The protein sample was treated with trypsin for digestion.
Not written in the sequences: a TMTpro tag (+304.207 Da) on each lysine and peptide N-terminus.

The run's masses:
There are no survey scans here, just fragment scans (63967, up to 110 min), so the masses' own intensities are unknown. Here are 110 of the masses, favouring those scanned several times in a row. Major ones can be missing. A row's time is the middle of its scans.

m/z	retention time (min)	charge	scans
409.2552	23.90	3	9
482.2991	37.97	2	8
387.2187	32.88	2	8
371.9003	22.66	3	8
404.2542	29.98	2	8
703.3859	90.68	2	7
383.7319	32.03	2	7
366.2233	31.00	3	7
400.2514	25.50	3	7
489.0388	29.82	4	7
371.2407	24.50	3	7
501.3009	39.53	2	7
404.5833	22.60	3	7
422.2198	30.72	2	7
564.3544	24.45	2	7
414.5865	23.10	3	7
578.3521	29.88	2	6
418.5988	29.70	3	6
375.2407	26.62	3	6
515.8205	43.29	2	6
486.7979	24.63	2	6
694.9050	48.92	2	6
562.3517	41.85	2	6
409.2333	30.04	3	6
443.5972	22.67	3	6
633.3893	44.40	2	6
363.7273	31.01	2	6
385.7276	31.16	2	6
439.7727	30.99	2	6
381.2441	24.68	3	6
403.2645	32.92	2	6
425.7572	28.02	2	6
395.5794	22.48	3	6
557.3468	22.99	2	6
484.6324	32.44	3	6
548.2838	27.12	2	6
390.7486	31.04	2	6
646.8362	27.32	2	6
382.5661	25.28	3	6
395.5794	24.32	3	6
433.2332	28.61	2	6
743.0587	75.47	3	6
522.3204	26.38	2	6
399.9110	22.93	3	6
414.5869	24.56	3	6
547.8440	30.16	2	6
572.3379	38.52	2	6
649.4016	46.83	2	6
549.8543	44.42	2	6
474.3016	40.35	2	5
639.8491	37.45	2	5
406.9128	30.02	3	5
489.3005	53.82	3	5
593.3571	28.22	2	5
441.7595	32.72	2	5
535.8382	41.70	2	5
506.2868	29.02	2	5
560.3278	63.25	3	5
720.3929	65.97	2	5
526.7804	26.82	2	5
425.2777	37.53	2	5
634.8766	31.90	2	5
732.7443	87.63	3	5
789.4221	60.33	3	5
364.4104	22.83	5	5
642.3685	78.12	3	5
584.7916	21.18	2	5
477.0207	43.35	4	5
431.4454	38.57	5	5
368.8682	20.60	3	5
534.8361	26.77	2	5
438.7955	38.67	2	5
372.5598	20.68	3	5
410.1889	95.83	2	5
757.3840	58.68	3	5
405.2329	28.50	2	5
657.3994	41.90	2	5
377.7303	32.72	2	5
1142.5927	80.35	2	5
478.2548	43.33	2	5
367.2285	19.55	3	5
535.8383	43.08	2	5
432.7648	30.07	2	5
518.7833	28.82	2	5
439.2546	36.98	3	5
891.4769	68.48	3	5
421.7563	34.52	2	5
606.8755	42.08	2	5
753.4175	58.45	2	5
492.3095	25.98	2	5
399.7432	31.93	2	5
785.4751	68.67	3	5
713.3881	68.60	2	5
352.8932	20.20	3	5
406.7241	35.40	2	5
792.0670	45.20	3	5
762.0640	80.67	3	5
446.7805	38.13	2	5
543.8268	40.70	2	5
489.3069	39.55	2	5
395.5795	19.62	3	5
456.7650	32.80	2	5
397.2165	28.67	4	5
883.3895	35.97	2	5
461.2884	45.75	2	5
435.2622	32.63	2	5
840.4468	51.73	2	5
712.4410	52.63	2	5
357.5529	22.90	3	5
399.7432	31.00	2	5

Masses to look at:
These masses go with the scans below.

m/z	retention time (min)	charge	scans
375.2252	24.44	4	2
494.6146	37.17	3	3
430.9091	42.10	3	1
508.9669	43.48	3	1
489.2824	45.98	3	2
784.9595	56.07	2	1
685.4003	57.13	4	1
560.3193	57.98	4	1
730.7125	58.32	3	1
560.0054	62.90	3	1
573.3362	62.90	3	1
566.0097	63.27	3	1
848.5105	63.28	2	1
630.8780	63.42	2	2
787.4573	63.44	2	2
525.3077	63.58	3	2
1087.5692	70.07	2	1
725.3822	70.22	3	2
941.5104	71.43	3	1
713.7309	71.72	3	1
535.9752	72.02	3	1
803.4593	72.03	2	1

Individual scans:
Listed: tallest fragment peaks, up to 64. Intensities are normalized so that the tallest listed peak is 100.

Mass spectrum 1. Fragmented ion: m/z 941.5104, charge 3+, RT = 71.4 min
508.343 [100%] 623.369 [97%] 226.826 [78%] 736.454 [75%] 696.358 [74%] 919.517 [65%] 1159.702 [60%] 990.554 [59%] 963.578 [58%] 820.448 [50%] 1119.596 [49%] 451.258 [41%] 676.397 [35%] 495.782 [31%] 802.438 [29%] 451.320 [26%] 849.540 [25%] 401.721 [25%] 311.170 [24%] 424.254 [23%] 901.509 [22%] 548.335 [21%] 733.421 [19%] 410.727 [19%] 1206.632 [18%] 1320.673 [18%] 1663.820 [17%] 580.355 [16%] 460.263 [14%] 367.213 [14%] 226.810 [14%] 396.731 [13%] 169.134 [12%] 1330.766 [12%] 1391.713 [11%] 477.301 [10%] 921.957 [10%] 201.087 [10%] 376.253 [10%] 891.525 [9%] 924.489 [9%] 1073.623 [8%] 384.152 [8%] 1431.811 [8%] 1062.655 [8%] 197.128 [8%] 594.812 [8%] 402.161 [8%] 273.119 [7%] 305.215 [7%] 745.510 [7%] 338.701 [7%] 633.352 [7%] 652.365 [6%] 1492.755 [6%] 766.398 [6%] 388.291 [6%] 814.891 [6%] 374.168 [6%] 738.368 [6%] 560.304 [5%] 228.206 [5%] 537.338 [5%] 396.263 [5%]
Ions assigned: y1 = 451.320; y2 = 508.343; y3 = 623.369; y4 = 736.454; y5 = 849.540; y6 = 963.578; y7 = 1062.655; y8 = 1159.702; y8^2 = 580.355; y10 = 1330.766; y11 = 1431.811; b1 = 376.253; b2 = 477.301; b3 = 548.335; b4 = 676.397; b5 = 733.421; b6 = 820.448; b7 = 919.517; b8 = 990.554; b9 = 1119.596; b10 = 1206.632; b11 = 1320.673; b12 = 1391.713; b13 = 1492.755; b15 = 1663.820; b6-H2O = 802.438; b7-H2O = 901.509; a7 = 891.525; PV-CO internal = 169.134; PV internal = 197.128; AE internal = 201.087; QGS internal = 273.119; NPV internal = 311.170; SNAT internal = 374.168; AESN internal = 402.161; PVNL internal = 424.254; PVNLL internal = 537.338; PVNLLD internal = 652.365; cleaved tag = 305.215
Putative peptide: ATAQGSVAESNATGNPVNLLDGK
Est. probability: 99%
Not ruled out: nothing close

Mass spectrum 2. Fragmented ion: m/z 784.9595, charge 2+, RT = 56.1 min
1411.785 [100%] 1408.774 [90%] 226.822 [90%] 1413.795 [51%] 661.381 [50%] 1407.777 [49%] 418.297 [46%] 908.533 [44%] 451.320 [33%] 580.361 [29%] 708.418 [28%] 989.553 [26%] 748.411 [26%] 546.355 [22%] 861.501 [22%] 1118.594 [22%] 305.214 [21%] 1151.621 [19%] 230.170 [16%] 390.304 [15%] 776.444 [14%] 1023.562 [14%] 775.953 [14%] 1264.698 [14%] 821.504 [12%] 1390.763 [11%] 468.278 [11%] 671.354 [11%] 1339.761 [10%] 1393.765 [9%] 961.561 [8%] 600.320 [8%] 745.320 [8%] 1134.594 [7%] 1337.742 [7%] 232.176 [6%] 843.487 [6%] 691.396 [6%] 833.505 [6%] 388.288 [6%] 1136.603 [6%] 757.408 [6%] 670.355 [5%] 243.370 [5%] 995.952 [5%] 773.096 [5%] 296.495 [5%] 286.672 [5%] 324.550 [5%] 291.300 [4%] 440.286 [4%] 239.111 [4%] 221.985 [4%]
Ions assigned: y1 = 451.320; y2 = 580.361; y3 = 708.418; y4 = 821.504; y5 = 908.533; y6 = 1023.562; y7 = 1151.621; b1 = 418.297; b2 = 546.355; b3 = 661.381; b4 = 748.411; b5 = 861.501; b6 = 989.553; b7 = 1118.594; y3-NH3 = 691.396; y7-NH3 = 1134.594; b5-H2O = 843.487; a1 = 390.304; a5 = 833.505; a6 = 961.561; precursor-H2O^2 = 775.953; precursor-NH3^2 = 776.444; cleaved tag = 305.214
Putative peptide: LQDSLQEK
Est. probability: 99%
Not ruled out: nothing close

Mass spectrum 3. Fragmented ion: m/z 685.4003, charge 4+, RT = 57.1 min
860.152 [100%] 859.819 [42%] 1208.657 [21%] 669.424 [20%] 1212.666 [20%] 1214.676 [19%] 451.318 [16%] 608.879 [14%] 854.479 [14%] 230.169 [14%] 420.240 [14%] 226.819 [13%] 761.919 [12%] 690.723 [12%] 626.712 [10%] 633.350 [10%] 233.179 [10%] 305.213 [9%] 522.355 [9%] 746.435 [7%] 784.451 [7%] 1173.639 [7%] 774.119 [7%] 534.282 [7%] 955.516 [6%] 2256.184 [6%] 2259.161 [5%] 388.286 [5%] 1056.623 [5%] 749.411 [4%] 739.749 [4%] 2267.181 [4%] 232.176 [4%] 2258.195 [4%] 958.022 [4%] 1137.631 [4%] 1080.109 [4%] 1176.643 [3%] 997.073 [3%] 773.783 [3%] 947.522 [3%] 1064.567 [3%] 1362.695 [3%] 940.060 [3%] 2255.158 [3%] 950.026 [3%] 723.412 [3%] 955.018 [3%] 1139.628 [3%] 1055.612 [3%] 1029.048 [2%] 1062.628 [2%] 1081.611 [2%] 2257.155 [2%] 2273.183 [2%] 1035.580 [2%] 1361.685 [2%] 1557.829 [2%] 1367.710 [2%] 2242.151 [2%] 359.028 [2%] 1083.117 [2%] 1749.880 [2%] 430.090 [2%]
Ions assigned: y1 = 451.318; y2 = 522.355; y3 = 669.424; y4 = 784.451; y5^2 = 608.879; y7^2 = 723.412; y8^3 = 626.712; y9^2 = 997.073; y12^3 = 773.783; b1 = 420.240; b2 = 534.282; b3 = 633.350; b4 = 746.435; b8^2 = 761.919; b10^2 = 1035.580; b10^3 = 690.723; b11^3 = 739.749; cleaved tag = 305.213; y12^3 iso1 = 774.119
Putative peptide: DNVIDKNDKDFAK
Est. probability: 99%
Not ruled out: nothing close

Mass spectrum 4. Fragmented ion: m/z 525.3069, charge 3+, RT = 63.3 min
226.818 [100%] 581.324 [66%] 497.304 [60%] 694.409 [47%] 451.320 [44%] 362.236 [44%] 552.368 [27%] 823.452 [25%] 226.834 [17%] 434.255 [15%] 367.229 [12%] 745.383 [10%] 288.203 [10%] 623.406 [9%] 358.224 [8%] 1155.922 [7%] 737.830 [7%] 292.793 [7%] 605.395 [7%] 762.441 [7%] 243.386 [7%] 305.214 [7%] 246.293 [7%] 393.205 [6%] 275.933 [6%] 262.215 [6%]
Ions assigned: y1 = 451.320; y2 = 552.368; y3 = 623.406; y6^2 = 497.304; b1 = 434.255; b2 = 581.324; b3 = 694.409; b4 = 823.452; y3-H2O = 605.395; y4-H2O^2 = 367.229; cleaved tag = 305.214
Putative peptide: EFLEQATK
Est. probability: 99%
Not ruled out: nothing close

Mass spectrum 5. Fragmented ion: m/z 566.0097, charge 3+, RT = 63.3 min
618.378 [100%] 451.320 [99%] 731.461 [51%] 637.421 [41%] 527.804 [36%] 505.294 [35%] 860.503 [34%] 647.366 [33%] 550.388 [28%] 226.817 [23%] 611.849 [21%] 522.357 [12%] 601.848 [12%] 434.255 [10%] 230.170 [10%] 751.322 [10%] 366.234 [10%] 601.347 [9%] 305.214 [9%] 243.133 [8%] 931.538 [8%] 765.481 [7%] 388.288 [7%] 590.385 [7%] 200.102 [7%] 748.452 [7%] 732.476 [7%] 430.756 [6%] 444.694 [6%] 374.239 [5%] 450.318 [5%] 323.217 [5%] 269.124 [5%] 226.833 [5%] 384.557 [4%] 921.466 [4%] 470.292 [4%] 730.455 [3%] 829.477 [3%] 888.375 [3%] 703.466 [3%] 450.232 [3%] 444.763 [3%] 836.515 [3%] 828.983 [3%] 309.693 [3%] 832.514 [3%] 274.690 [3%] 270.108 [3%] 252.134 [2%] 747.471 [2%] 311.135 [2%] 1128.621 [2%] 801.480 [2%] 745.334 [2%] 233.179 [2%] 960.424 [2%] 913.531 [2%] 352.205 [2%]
Ions assigned: y1 = 451.320; y2 = 550.388; y3 = 637.421; y4 = 765.481; y5 = 836.515; b1 = 434.255; b2 = 505.294; b3 = 618.378; b4 = 731.461; b5 = 860.503; b6 = 931.538; y4-H2O = 747.471; y4-NH3 = 748.452; y4-H2O^2 = 374.239; b6-H2O = 913.531; b8-H2O = 1128.621; a3 = 590.385; a4 = 703.466; a5 = 832.514; AQ internal = 200.102; LE internal = 243.133; cleaved tag = 305.214
Putative peptide: EAILEAQSVK
Est. probability: 99%
Not ruled out: nothing close

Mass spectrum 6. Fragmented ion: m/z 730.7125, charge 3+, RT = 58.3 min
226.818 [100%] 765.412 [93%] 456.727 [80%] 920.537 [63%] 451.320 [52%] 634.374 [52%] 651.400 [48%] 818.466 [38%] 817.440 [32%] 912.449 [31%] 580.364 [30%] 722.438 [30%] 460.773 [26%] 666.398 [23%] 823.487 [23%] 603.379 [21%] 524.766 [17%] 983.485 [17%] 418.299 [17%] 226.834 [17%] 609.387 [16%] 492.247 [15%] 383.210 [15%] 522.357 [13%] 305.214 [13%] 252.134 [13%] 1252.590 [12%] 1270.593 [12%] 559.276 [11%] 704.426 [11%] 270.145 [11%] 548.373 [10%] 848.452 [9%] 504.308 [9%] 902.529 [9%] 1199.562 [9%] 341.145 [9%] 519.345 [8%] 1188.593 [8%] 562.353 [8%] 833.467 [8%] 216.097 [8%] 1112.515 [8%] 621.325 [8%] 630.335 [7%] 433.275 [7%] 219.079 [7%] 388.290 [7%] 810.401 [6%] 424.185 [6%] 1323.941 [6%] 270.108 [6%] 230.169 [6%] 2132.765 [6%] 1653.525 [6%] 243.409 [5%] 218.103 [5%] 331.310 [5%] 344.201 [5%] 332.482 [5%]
Ions assigned: y1 = 451.320; y2 = 580.364; y3 = 651.400; y4 = 722.438; y5 = 823.487; y6 = 920.537; y6^2 = 460.773; b1 = 418.299; b2 = 519.345; b3 = 634.374; b4 = 765.412; b5 = 912.449; b6 = 983.485; b8 = 1199.562; b9 = 1270.593; y2-H2O = 562.353; y4-H2O = 704.426; y6-H2O = 902.529; b5-CH4SO = 848.452; b9-H2O = 1252.590; M[Oxidation]A internal = 219.079; APT-H2O internal = 252.134; APT internal = 270.145; cleaved tag = 305.214
Putative peptide: ITDMM[Oxidation]AESAPTAAEK
Est. probability: 99%
Not ruled out: nothing close

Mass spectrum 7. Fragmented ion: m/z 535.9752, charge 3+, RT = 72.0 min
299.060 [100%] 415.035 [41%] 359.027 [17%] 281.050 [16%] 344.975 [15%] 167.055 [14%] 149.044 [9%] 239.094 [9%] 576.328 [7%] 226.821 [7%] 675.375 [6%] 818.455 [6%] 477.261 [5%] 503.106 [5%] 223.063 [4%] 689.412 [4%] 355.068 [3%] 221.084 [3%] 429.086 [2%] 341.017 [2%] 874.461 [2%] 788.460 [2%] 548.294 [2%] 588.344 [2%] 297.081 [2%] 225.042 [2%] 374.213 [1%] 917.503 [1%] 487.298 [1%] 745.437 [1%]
Ions assigned: y3 = 374.213; y4 = 487.298; y5 = 588.344; y6 = 675.375; y7 = 788.460; y8 = 917.503; b2 = 477.261; b3 = 576.328; b4 = 689.412; b5 = 818.455
Putative peptide: GDVLEISTLAQR
Est. probability: 90%
Not ruled out: nothing close

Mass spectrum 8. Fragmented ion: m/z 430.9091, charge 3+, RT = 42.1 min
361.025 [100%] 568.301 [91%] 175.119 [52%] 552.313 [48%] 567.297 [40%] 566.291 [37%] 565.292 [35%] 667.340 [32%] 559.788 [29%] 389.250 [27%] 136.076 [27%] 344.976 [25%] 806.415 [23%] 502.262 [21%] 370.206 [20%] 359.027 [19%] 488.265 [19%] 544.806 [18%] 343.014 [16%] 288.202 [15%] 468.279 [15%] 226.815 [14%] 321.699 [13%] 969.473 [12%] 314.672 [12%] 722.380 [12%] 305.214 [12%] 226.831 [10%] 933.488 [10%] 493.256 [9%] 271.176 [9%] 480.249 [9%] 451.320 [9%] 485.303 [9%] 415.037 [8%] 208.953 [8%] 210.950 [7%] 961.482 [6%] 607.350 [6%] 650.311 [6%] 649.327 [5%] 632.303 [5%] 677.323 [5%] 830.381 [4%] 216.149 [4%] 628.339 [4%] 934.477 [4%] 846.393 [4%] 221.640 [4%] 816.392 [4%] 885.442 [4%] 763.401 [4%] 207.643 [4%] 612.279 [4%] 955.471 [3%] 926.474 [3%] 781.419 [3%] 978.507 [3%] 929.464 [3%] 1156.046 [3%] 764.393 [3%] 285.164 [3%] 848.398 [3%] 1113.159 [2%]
Ions assigned: y1 = 175.119; y2 = 288.202; y3 = 389.250; y4 = 552.313; y5 = 667.340; b1 = 468.279; b3^2 = 370.206; b5^2 = 502.262; y2-NH3 = 271.176; y5-H2O = 649.327; y5-NH3 = 650.311; y6-NH3 = 806.415; b2-NH3 = 607.350; b3-NH3 = 722.380; b4-NH3 = 885.442; b5-H2O^2 = 493.256; imm Y = 136.076; cleaved tag = 305.214
Putative peptide: YRDYTLR
Est. probability: 99%
Not ruled out: nothing close

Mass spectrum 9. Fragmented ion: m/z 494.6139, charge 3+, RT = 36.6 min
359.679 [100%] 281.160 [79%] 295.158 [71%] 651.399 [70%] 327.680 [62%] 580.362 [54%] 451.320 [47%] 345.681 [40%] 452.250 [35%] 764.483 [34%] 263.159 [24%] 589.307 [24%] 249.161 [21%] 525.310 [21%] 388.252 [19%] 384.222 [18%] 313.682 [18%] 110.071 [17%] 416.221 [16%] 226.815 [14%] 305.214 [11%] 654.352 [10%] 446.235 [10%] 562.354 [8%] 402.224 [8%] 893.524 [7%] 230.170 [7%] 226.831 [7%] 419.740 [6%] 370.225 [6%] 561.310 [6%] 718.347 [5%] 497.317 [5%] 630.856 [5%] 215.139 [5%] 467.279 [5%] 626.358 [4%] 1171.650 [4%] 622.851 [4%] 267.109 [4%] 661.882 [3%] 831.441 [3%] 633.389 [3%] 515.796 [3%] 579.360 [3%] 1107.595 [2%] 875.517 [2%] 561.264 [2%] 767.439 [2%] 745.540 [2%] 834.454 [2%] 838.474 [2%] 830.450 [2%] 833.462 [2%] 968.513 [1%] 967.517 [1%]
Ions assigned: y1 = 451.320; y2 = 580.362; y3 = 651.399; y4 = 764.483; y5 = 893.524; y6^2 = 515.796; b1 = 452.250; b2 = 589.307; b2^2 = 295.158; b3 = 718.347; b3^2 = 359.679; b4 = 831.441; b4^2 = 416.221; y2-H2O = 562.354; y3-H2O = 633.389; y5-H2O = 875.517; b2-CH4SO = 525.310; b3-CH4SO = 654.352; b4-CH4SO = 767.439; b5-CH4SO = 838.474; b6-CH4SO = 967.517; a2 = 561.310; HE internal = 267.109; imm H = 110.071; cleaved tag = 305.214; b6-CH4SO iso1 = 968.513
Putative peptide: M[Oxidation]HELAEK
Est. probability: 99%
Not ruled out: nothing close

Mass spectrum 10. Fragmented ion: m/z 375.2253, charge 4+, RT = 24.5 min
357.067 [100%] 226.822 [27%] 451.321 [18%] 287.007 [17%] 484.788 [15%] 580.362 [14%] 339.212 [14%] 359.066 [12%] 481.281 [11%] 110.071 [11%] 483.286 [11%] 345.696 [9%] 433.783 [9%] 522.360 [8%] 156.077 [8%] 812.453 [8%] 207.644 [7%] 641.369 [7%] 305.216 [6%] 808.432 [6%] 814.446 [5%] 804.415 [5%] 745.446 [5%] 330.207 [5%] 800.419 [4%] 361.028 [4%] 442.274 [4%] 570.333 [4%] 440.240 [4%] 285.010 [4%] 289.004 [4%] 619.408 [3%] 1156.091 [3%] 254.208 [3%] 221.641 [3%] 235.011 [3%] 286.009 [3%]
Ions assigned: y1 = 451.321; y2 = 522.360; y3 = 619.408; b1 = 442.274; b1^2 = 221.641; b2 = 570.333; b3 = 641.369; b5^2 = 440.240; imm H = 110.071; cleaved tag = 305.216
Putative peptide: HQAHTPAK
Est. probability: 99%
Not ruled out: nothing close

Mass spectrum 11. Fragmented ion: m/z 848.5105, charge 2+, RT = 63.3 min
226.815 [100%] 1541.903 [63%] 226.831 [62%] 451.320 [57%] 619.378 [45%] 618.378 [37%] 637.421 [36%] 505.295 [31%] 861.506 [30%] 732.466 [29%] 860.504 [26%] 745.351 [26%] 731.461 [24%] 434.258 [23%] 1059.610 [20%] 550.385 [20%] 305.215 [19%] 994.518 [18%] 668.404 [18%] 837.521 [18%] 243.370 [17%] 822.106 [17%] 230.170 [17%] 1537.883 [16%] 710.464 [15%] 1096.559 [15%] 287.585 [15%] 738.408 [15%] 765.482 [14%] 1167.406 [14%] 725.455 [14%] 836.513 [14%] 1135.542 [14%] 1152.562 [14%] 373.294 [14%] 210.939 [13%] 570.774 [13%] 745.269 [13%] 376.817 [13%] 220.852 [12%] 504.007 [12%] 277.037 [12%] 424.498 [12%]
Same neutral mass as scan 5, at another charge and at about the same time. Recurring here: that scan's b3, b4, b5, y1, y2, y3, y4 and y5.
Ions assigned: y1 = 451.320; y2 = 550.385; y3 = 637.421; y4 = 765.482; y5 = 836.513; b1 = 434.258; b2 = 505.295; b3 = 618.378; b4 = 731.461; b5 = 860.504; b7 = 1059.610; cleaved tag = 305.215
Putative peptide: EAILEAQSVK
Est. probability: 99%
Not ruled out: nothing close

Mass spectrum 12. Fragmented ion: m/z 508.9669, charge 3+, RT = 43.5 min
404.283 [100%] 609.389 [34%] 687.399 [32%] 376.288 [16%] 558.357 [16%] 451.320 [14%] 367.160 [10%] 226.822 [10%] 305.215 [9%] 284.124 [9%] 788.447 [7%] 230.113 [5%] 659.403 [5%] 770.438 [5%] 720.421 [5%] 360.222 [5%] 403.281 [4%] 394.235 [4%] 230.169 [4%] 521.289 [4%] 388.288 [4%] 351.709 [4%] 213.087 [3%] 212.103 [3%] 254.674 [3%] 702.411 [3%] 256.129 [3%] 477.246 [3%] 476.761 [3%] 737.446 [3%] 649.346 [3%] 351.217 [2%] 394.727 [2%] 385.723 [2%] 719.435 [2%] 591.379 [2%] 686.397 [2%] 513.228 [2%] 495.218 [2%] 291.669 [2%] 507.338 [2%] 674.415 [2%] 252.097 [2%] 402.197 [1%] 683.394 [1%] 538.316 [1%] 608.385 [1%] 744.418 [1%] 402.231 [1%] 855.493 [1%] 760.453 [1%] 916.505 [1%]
Ions assigned: y1 = 451.320; y2^2 = 254.674; y3 = 609.389; y4 = 737.446; b1 = 404.283; b3 = 558.357; b4 = 687.399; b5 = 788.447; b6 = 916.505; y3-H2O = 591.379; y4-H2O = 719.435; y4-NH3 = 720.421; y4-H2O^2 = 360.222; b5-H2O = 770.438; a1 = 376.288; a4 = 659.403; a5 = 760.453; TQ-H2O internal = 212.103; TQ internal = 230.113; PGE internal = 284.124; PGETQ internal = 513.228; cleaved tag = 305.215
Putative peptide: VPGETQTGK
Est. probability: 99%
Not ruled out: nothing close

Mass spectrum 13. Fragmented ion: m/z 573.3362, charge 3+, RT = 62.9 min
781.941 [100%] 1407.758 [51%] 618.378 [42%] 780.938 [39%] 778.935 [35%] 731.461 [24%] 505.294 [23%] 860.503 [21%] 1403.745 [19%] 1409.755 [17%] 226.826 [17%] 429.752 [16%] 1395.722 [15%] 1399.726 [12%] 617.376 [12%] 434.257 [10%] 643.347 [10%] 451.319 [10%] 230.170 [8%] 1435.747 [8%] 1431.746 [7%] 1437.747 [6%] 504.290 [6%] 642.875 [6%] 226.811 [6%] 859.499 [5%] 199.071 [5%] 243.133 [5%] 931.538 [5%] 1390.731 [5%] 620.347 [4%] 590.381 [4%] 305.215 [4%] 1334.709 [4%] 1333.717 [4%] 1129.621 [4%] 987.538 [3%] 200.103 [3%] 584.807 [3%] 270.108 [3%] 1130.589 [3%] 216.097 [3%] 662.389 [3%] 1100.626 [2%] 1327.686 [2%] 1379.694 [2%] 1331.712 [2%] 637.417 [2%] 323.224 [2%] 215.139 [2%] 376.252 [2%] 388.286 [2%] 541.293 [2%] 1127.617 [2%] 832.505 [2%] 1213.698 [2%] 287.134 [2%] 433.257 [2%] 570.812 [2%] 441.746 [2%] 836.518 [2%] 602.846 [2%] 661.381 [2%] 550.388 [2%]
Ions assigned: -
Putative peptide: no peptide assigned

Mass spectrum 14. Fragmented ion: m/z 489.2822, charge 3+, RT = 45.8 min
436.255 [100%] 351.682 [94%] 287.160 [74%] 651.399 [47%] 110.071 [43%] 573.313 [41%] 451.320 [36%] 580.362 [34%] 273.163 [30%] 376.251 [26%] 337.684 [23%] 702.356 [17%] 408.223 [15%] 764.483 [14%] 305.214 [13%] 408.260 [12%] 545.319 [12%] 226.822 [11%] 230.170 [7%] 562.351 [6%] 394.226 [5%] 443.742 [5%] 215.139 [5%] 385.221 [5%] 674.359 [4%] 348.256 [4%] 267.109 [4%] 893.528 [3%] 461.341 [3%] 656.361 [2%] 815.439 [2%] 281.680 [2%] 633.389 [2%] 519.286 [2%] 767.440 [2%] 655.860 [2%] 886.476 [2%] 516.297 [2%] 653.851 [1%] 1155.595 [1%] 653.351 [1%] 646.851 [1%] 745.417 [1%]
Compared with scan 9, the neutral mass is about 16.00 Da lighter. Recurring here: scan 9's y1, y2, y3, y4 and y5. Moved by the same mass, divided by the ion's charge: that scan's b1 to 436.255, b2 to 573.313, b2^2 to 287.160, b3 to 702.356, b3^2 to 351.682.
Ions assigned: y1 = 451.320; y2 = 580.362; y3 = 651.399; y4 = 764.483; y5 = 893.528; b1 = 436.255; b2 = 573.313; b2^2 = 287.160; b3 = 702.356; b3^2 = 351.682; b4 = 815.439; b4^2 = 408.223; b5 = 886.476; b5^2 = 443.742; y2-H2O = 562.351; y2-H2O^2 = 281.680; y3-H2O = 633.389; a1 = 408.260; a2 = 545.319; a3 = 674.359; HE internal = 267.109; imm H = 110.071; cleaved tag = 305.214
Putative peptide: MHELAEK
Est. probability: 99%
Not ruled out: nothing close

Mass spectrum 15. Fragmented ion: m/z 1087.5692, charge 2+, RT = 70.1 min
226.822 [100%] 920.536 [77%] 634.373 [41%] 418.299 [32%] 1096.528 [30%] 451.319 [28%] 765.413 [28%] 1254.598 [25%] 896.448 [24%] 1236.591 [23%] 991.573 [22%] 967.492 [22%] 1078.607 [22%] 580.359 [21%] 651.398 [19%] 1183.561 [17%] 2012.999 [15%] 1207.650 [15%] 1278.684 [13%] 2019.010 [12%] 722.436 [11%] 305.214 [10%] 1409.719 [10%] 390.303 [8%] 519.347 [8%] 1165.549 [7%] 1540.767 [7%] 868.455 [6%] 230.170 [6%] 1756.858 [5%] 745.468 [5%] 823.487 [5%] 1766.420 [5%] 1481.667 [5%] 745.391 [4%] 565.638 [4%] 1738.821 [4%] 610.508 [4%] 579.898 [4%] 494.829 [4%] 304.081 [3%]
Against scan 6, this peptide measures about 15.99 Da lighter. The peaks in common include that scan's b3, b4, y1, y2, y3, y4, y5 and y6. Moved by the same mass: scan 6's b5 to 896.448, b6 to 967.492, b8 to 1183.561, b9 to 1254.598.
Ions assigned: y1 = 451.319; y2 = 580.359; y3 = 651.398; y4 = 722.436; y5 = 823.487; y6 = 920.536; y7 = 991.573; y8 = 1078.607; y9 = 1207.650; y10 = 1278.684; y11 = 1409.719; y12 = 1540.767; y14 = 1756.858; b1 = 418.299; b2 = 519.347; b3 = 634.373; b4 = 765.413; b5 = 896.448; b6 = 967.492; b7 = 1096.528; b8 = 1183.561; b9 = 1254.598; y14-H2O = 1738.821; b8-H2O = 1165.549; b9-H2O = 1236.591; a1 = 390.303; a5 = 868.455; cleaved tag = 305.214
Putative peptide: ITDMMAESAPTAAEK
Est. probability: 99%
Not ruled out: nothing close

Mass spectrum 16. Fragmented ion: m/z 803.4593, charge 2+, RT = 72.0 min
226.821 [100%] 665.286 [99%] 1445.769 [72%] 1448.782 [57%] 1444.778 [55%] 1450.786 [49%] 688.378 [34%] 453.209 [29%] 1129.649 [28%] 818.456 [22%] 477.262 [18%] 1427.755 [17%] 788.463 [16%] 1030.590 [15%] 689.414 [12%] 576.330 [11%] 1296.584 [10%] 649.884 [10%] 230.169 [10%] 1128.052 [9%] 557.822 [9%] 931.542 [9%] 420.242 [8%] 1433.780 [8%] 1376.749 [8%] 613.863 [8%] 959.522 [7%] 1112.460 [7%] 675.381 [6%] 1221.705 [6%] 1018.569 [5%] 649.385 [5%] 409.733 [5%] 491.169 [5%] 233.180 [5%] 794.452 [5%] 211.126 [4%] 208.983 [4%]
Same neutral mass as scan 7, in a different charge state and at about the same time. Shared peaks include that scan's b2, b3, b4, b5, y6 and y7.
Ions assigned: y6 = 675.381; y7 = 788.463; y9 = 1030.590; y10 = 1129.649; b2 = 477.262; b3 = 576.330; b4 = 689.414; b5 = 818.456; b6 = 931.542; b7 = 1018.569; precursor-H2O^2 = 794.452
Putative peptide: GDVLEISTLAQR
Est. probability: 99%
Not ruled out: nothing close

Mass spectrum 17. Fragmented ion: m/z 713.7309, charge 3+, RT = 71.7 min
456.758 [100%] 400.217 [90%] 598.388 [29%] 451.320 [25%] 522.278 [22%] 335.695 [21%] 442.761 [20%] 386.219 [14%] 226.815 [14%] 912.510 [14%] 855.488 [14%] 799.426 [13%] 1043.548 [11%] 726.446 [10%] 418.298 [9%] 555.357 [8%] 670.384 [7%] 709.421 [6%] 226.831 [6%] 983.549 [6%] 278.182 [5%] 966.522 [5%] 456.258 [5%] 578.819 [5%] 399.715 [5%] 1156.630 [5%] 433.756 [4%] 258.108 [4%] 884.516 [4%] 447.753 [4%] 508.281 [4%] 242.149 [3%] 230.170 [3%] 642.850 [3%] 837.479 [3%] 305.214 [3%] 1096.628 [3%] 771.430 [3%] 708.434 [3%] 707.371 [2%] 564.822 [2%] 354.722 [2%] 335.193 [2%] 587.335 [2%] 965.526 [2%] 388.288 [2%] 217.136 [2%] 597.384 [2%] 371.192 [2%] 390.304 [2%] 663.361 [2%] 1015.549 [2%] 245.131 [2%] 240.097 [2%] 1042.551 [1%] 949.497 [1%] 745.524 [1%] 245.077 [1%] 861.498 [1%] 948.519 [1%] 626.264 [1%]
Ions assigned: y1 = 451.320; y2 = 598.388; y3 = 726.446; y4 = 855.488; y5 = 983.549; y6 = 1096.628; b1 = 418.298; b2 = 555.357; b2^2 = 278.182; b3 = 670.384; b3^2 = 335.695; b4 = 799.426; b4^2 = 400.217; b5 = 912.510; b5^2 = 456.758; b6 = 1043.548; b6^2 = 522.278; b7 = 1156.630; b7^2 = 578.819; b8^2 = 642.850; b9^2 = 707.371; y3-H2O = 708.434; y3-NH3 = 709.421; y4-H2O = 837.479; y5-NH3 = 966.522; b5-H2O^2 = 447.753; a1 = 390.304; a4 = 771.430; a5 = 884.516; a6 = 1015.549; LM-CO internal = 217.136; QE-H2O internal = 240.097; LQ internal = 242.149; DE internal = 245.077; LM internal = 245.131; QE internal = 258.108; LQE internal = 371.192; cleaved tag = 305.214
Putative peptide: LHDELMLQEQFK
Est. probability: 99%
Not ruled out: nothing close

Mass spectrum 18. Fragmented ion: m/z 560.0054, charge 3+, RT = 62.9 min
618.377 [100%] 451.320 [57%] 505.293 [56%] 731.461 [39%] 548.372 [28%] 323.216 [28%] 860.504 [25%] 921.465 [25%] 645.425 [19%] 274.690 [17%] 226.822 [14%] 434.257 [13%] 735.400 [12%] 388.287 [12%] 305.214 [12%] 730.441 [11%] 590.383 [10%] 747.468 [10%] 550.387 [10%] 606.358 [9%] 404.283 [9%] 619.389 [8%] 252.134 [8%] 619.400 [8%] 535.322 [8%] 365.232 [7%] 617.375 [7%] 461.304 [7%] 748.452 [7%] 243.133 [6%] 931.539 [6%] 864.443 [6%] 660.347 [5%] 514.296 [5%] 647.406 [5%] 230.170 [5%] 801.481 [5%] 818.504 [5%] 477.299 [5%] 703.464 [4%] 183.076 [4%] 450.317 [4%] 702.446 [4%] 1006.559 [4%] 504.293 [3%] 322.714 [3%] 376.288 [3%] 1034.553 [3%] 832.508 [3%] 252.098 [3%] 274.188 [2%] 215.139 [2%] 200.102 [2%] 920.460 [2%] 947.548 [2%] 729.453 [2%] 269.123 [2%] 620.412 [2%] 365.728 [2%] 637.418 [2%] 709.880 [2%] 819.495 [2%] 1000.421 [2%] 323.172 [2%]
Compared with scan 11, the neutral mass is about 18.01 Da lighter. The peaks in common include scan 11's b1, b2, b3, b4, b5, y1 and y2. Moved by the same mass: scan 11's y4 to 747.468, y5 to 818.504.
Ions assigned: y1 = 451.320; y2 = 550.387; y4 = 747.468; y5 = 818.504; y6 = 947.548; b1 = 434.257; b2 = 505.293; b3 = 618.377; b4 = 731.461; b5 = 860.504; b6 = 931.539; y4-H2O = 729.453; y4-NH3 = 730.441; y4-H2O^2 = 365.232; y4-NH3^2 = 365.728; y5-NH3 = 801.481; a2 = 477.299; a3 = 590.383; a4 = 703.464; a5 = 832.508; AQ internal = 200.102; LE-CO internal = 215.139; LE internal = 243.133; AQS[Dehydrated] internal = 269.123; cleaved tag = 305.214
Putative peptide: EAILEAQS[Dehydrated]VK
Est. probability: 85%
Not ruled out: nothing close

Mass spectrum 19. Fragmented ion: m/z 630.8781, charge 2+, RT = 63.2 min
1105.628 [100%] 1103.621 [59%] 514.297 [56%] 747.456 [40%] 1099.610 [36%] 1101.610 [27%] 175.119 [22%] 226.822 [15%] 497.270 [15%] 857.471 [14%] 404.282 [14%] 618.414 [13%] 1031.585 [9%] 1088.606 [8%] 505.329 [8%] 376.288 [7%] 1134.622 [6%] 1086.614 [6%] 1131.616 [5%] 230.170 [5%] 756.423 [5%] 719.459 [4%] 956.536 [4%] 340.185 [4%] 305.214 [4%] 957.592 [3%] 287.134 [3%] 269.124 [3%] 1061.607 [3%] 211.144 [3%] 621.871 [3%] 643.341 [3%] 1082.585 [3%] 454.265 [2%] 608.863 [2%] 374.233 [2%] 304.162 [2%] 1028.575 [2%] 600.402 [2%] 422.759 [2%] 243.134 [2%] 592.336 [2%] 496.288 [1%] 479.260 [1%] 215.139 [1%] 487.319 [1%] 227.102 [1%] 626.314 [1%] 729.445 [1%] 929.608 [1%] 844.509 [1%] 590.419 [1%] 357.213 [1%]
Ions assigned: y1 = 175.119; y2 = 304.162; y4 = 514.297; y5 = 643.341; y6 = 756.423; y7 = 857.471; b1 = 404.282; b2 = 505.329; b3 = 618.414; b4 = 747.456; b5 = 844.509; b6 = 957.592; y2-NH3 = 287.134; y4-H2O = 496.288; y4-NH3 = 497.270; y5-NH3 = 626.314; b2-H2O = 487.319; b3-H2O = 600.402; b4-H2O = 729.445; a1 = 376.288; a3 = 590.419; a4 = 719.459; precursor-H2O^2 = 621.871; PL internal = 211.144; TL internal = 215.139; EP internal = 227.102; LE internal = 243.134; LEP internal = 340.185; cleaved tag = 305.214
Putative peptide: VTLEPLER
Est. probability: 99%
Not ruled out: nothing close

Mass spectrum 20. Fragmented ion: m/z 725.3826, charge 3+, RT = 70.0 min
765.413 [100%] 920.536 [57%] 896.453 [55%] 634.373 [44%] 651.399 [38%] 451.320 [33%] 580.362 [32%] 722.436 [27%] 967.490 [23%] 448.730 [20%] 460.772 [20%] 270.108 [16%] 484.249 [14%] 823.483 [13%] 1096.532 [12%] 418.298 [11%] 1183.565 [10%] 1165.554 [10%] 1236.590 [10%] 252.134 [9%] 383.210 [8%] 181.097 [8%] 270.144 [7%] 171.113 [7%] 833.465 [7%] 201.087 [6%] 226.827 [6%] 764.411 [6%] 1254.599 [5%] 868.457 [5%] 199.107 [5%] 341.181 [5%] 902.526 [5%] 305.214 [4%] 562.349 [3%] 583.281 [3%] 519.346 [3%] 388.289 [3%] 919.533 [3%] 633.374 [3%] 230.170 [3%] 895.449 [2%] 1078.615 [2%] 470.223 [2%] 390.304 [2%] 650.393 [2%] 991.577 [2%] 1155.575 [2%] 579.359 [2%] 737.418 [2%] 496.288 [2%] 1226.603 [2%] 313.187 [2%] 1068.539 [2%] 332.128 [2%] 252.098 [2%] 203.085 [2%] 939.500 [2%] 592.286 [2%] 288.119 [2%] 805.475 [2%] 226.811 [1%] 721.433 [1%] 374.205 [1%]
Same neutral mass as scan 15, in a different charge state and at about the same time. The peaks in common include scan 15's y1, y2, y3, y4, y5, y6, y7 and y8.
Ions assigned: y1 = 451.320; y2 = 580.362; y3 = 651.399; y4 = 722.436; y5 = 823.483; y6 = 920.536; y6^2 = 460.772; y7 = 991.577; y7^2 = 496.288; y8 = 1078.615; b1 = 418.298; b2 = 519.346; b3 = 634.373; b4 = 765.413; b5 = 896.453; b6 = 967.490; b7 = 1096.532; b8 = 1183.565; b9 = 1254.599; y2-H2O = 562.349; y5-H2O = 805.475; y6-H2O = 902.526; b8-H2O = 1165.554; b9-H2O = 1236.590; a1 = 390.304; a4 = 737.418; a5 = 868.457; a6 = 939.500; a7 = 1068.539; a8 = 1155.575; a9 = 1226.603; PT-CO internal = 171.113; PT-H2O internal = 181.097; PT internal = 199.107; AE internal = 201.087; MA internal = 203.085; APT-H2O internal = 252.134; AES-H2O internal = 270.108; APT internal = 270.144; AES internal = 288.119; MAE internal = 332.128; APTA internal = 341.181; PTAAE internal = 470.223; cleaved tag = 305.214
Putative peptide: ITDMMAESAPTAAEK
Est. probability: 99%
Not ruled out: nothing close

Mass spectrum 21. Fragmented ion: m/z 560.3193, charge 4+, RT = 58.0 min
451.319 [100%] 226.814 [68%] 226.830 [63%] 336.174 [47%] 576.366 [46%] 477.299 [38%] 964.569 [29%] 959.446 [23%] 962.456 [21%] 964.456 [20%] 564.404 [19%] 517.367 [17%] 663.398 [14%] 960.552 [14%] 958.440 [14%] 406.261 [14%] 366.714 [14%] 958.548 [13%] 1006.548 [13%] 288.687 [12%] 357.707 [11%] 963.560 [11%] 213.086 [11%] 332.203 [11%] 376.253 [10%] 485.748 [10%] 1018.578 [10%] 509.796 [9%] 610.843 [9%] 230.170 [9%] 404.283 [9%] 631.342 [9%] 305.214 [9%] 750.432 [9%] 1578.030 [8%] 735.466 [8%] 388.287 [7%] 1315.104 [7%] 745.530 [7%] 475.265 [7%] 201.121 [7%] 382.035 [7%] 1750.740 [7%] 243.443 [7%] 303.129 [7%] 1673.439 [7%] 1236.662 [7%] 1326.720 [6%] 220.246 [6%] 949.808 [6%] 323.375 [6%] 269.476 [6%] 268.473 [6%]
Ions assigned: y1 = 451.319; y2 = 564.404; y4 = 735.466; y7 = 1018.578; y7^2 = 509.796; b1 = 406.261; b2 = 477.299; b3 = 576.366; b4 = 663.398; b5 = 750.432; b8 = 1006.548; SSQ internal = 303.129; cleaved tag = 305.214
Putative peptide: TAVSSQAGLTPDAGNIK
Est. probability: 99%
Not ruled out: nothing close

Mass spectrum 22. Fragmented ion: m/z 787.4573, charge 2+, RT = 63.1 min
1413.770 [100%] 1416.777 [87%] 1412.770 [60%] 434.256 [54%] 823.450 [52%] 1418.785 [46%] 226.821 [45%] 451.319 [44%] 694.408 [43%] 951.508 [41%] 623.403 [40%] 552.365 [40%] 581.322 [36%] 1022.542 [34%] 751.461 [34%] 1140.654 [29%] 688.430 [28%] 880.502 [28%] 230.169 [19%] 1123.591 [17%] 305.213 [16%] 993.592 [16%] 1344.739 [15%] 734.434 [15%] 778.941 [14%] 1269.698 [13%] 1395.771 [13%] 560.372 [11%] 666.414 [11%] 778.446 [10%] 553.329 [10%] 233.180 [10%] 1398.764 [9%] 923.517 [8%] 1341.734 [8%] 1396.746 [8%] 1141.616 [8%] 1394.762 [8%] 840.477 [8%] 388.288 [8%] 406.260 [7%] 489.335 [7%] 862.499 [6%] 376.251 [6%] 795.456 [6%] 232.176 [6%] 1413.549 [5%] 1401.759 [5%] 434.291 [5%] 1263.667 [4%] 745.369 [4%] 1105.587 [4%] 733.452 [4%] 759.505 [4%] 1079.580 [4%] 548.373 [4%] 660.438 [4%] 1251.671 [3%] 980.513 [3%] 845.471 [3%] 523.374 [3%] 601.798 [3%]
Same neutral mass as scan 4, in a different charge state and at about the same time. The peaks in common include that scan's b1, b2, b3, b4, y1, y2 and y3.
Ions assigned: y1 = 451.319; y2 = 552.365; y3 = 623.403; y4 = 751.461; y5 = 880.502; y6 = 993.592; y7 = 1140.654; b1 = 434.256; b2 = 581.322; b3 = 694.408; b4 = 823.450; b5 = 951.508; b6 = 1022.542; b7 = 1123.591; y1-NH3 = 434.291; y4-H2O = 733.452; y4-NH3 = 734.434; y5-H2O = 862.499; b7-H2O = 1105.587; a1 = 406.260; a2 = 553.329; a3 = 666.414; a4 = 795.456; a5 = 923.517; precursor-H2O^2 = 778.446; precursor-NH3^2 = 778.941; cleaved tag = 305.213
Putative peptide: EFLEQATK
Est. probability: 99%
Not ruled out: nothing close

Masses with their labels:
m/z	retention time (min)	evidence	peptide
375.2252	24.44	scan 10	HQAHTPAK
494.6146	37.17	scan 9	M[Oxidation]HELAEK
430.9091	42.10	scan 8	YRDYTLR
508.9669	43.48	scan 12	VPGETQTGK
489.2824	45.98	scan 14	MHELAEK
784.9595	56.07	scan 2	LQDSLQEK
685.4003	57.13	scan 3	DNVIDKNDKDFAK
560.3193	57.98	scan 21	TAVSSQAGLTPDAGNIK
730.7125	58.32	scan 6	ITDMM[Oxidation]AESAPTAAEK
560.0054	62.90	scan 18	EAILEAQS[Dehydrated]VK
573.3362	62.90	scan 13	unassigned
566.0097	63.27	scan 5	EAILEAQSVK
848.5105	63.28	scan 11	EAILEAQSVK
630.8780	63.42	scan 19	VTLEPLER
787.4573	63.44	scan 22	EFLEQATK
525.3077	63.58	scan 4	EFLEQATK
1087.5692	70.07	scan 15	ITDMMAESAPTAAEK
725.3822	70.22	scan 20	ITDMMAESAPTAAEK
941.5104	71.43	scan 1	ATAQGSVAESNATGNPVNLLDGK
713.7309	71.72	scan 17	LHDELMLQEQFK
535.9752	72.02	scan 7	GDVLEISTLAQR
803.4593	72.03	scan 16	GDVLEISTLAQR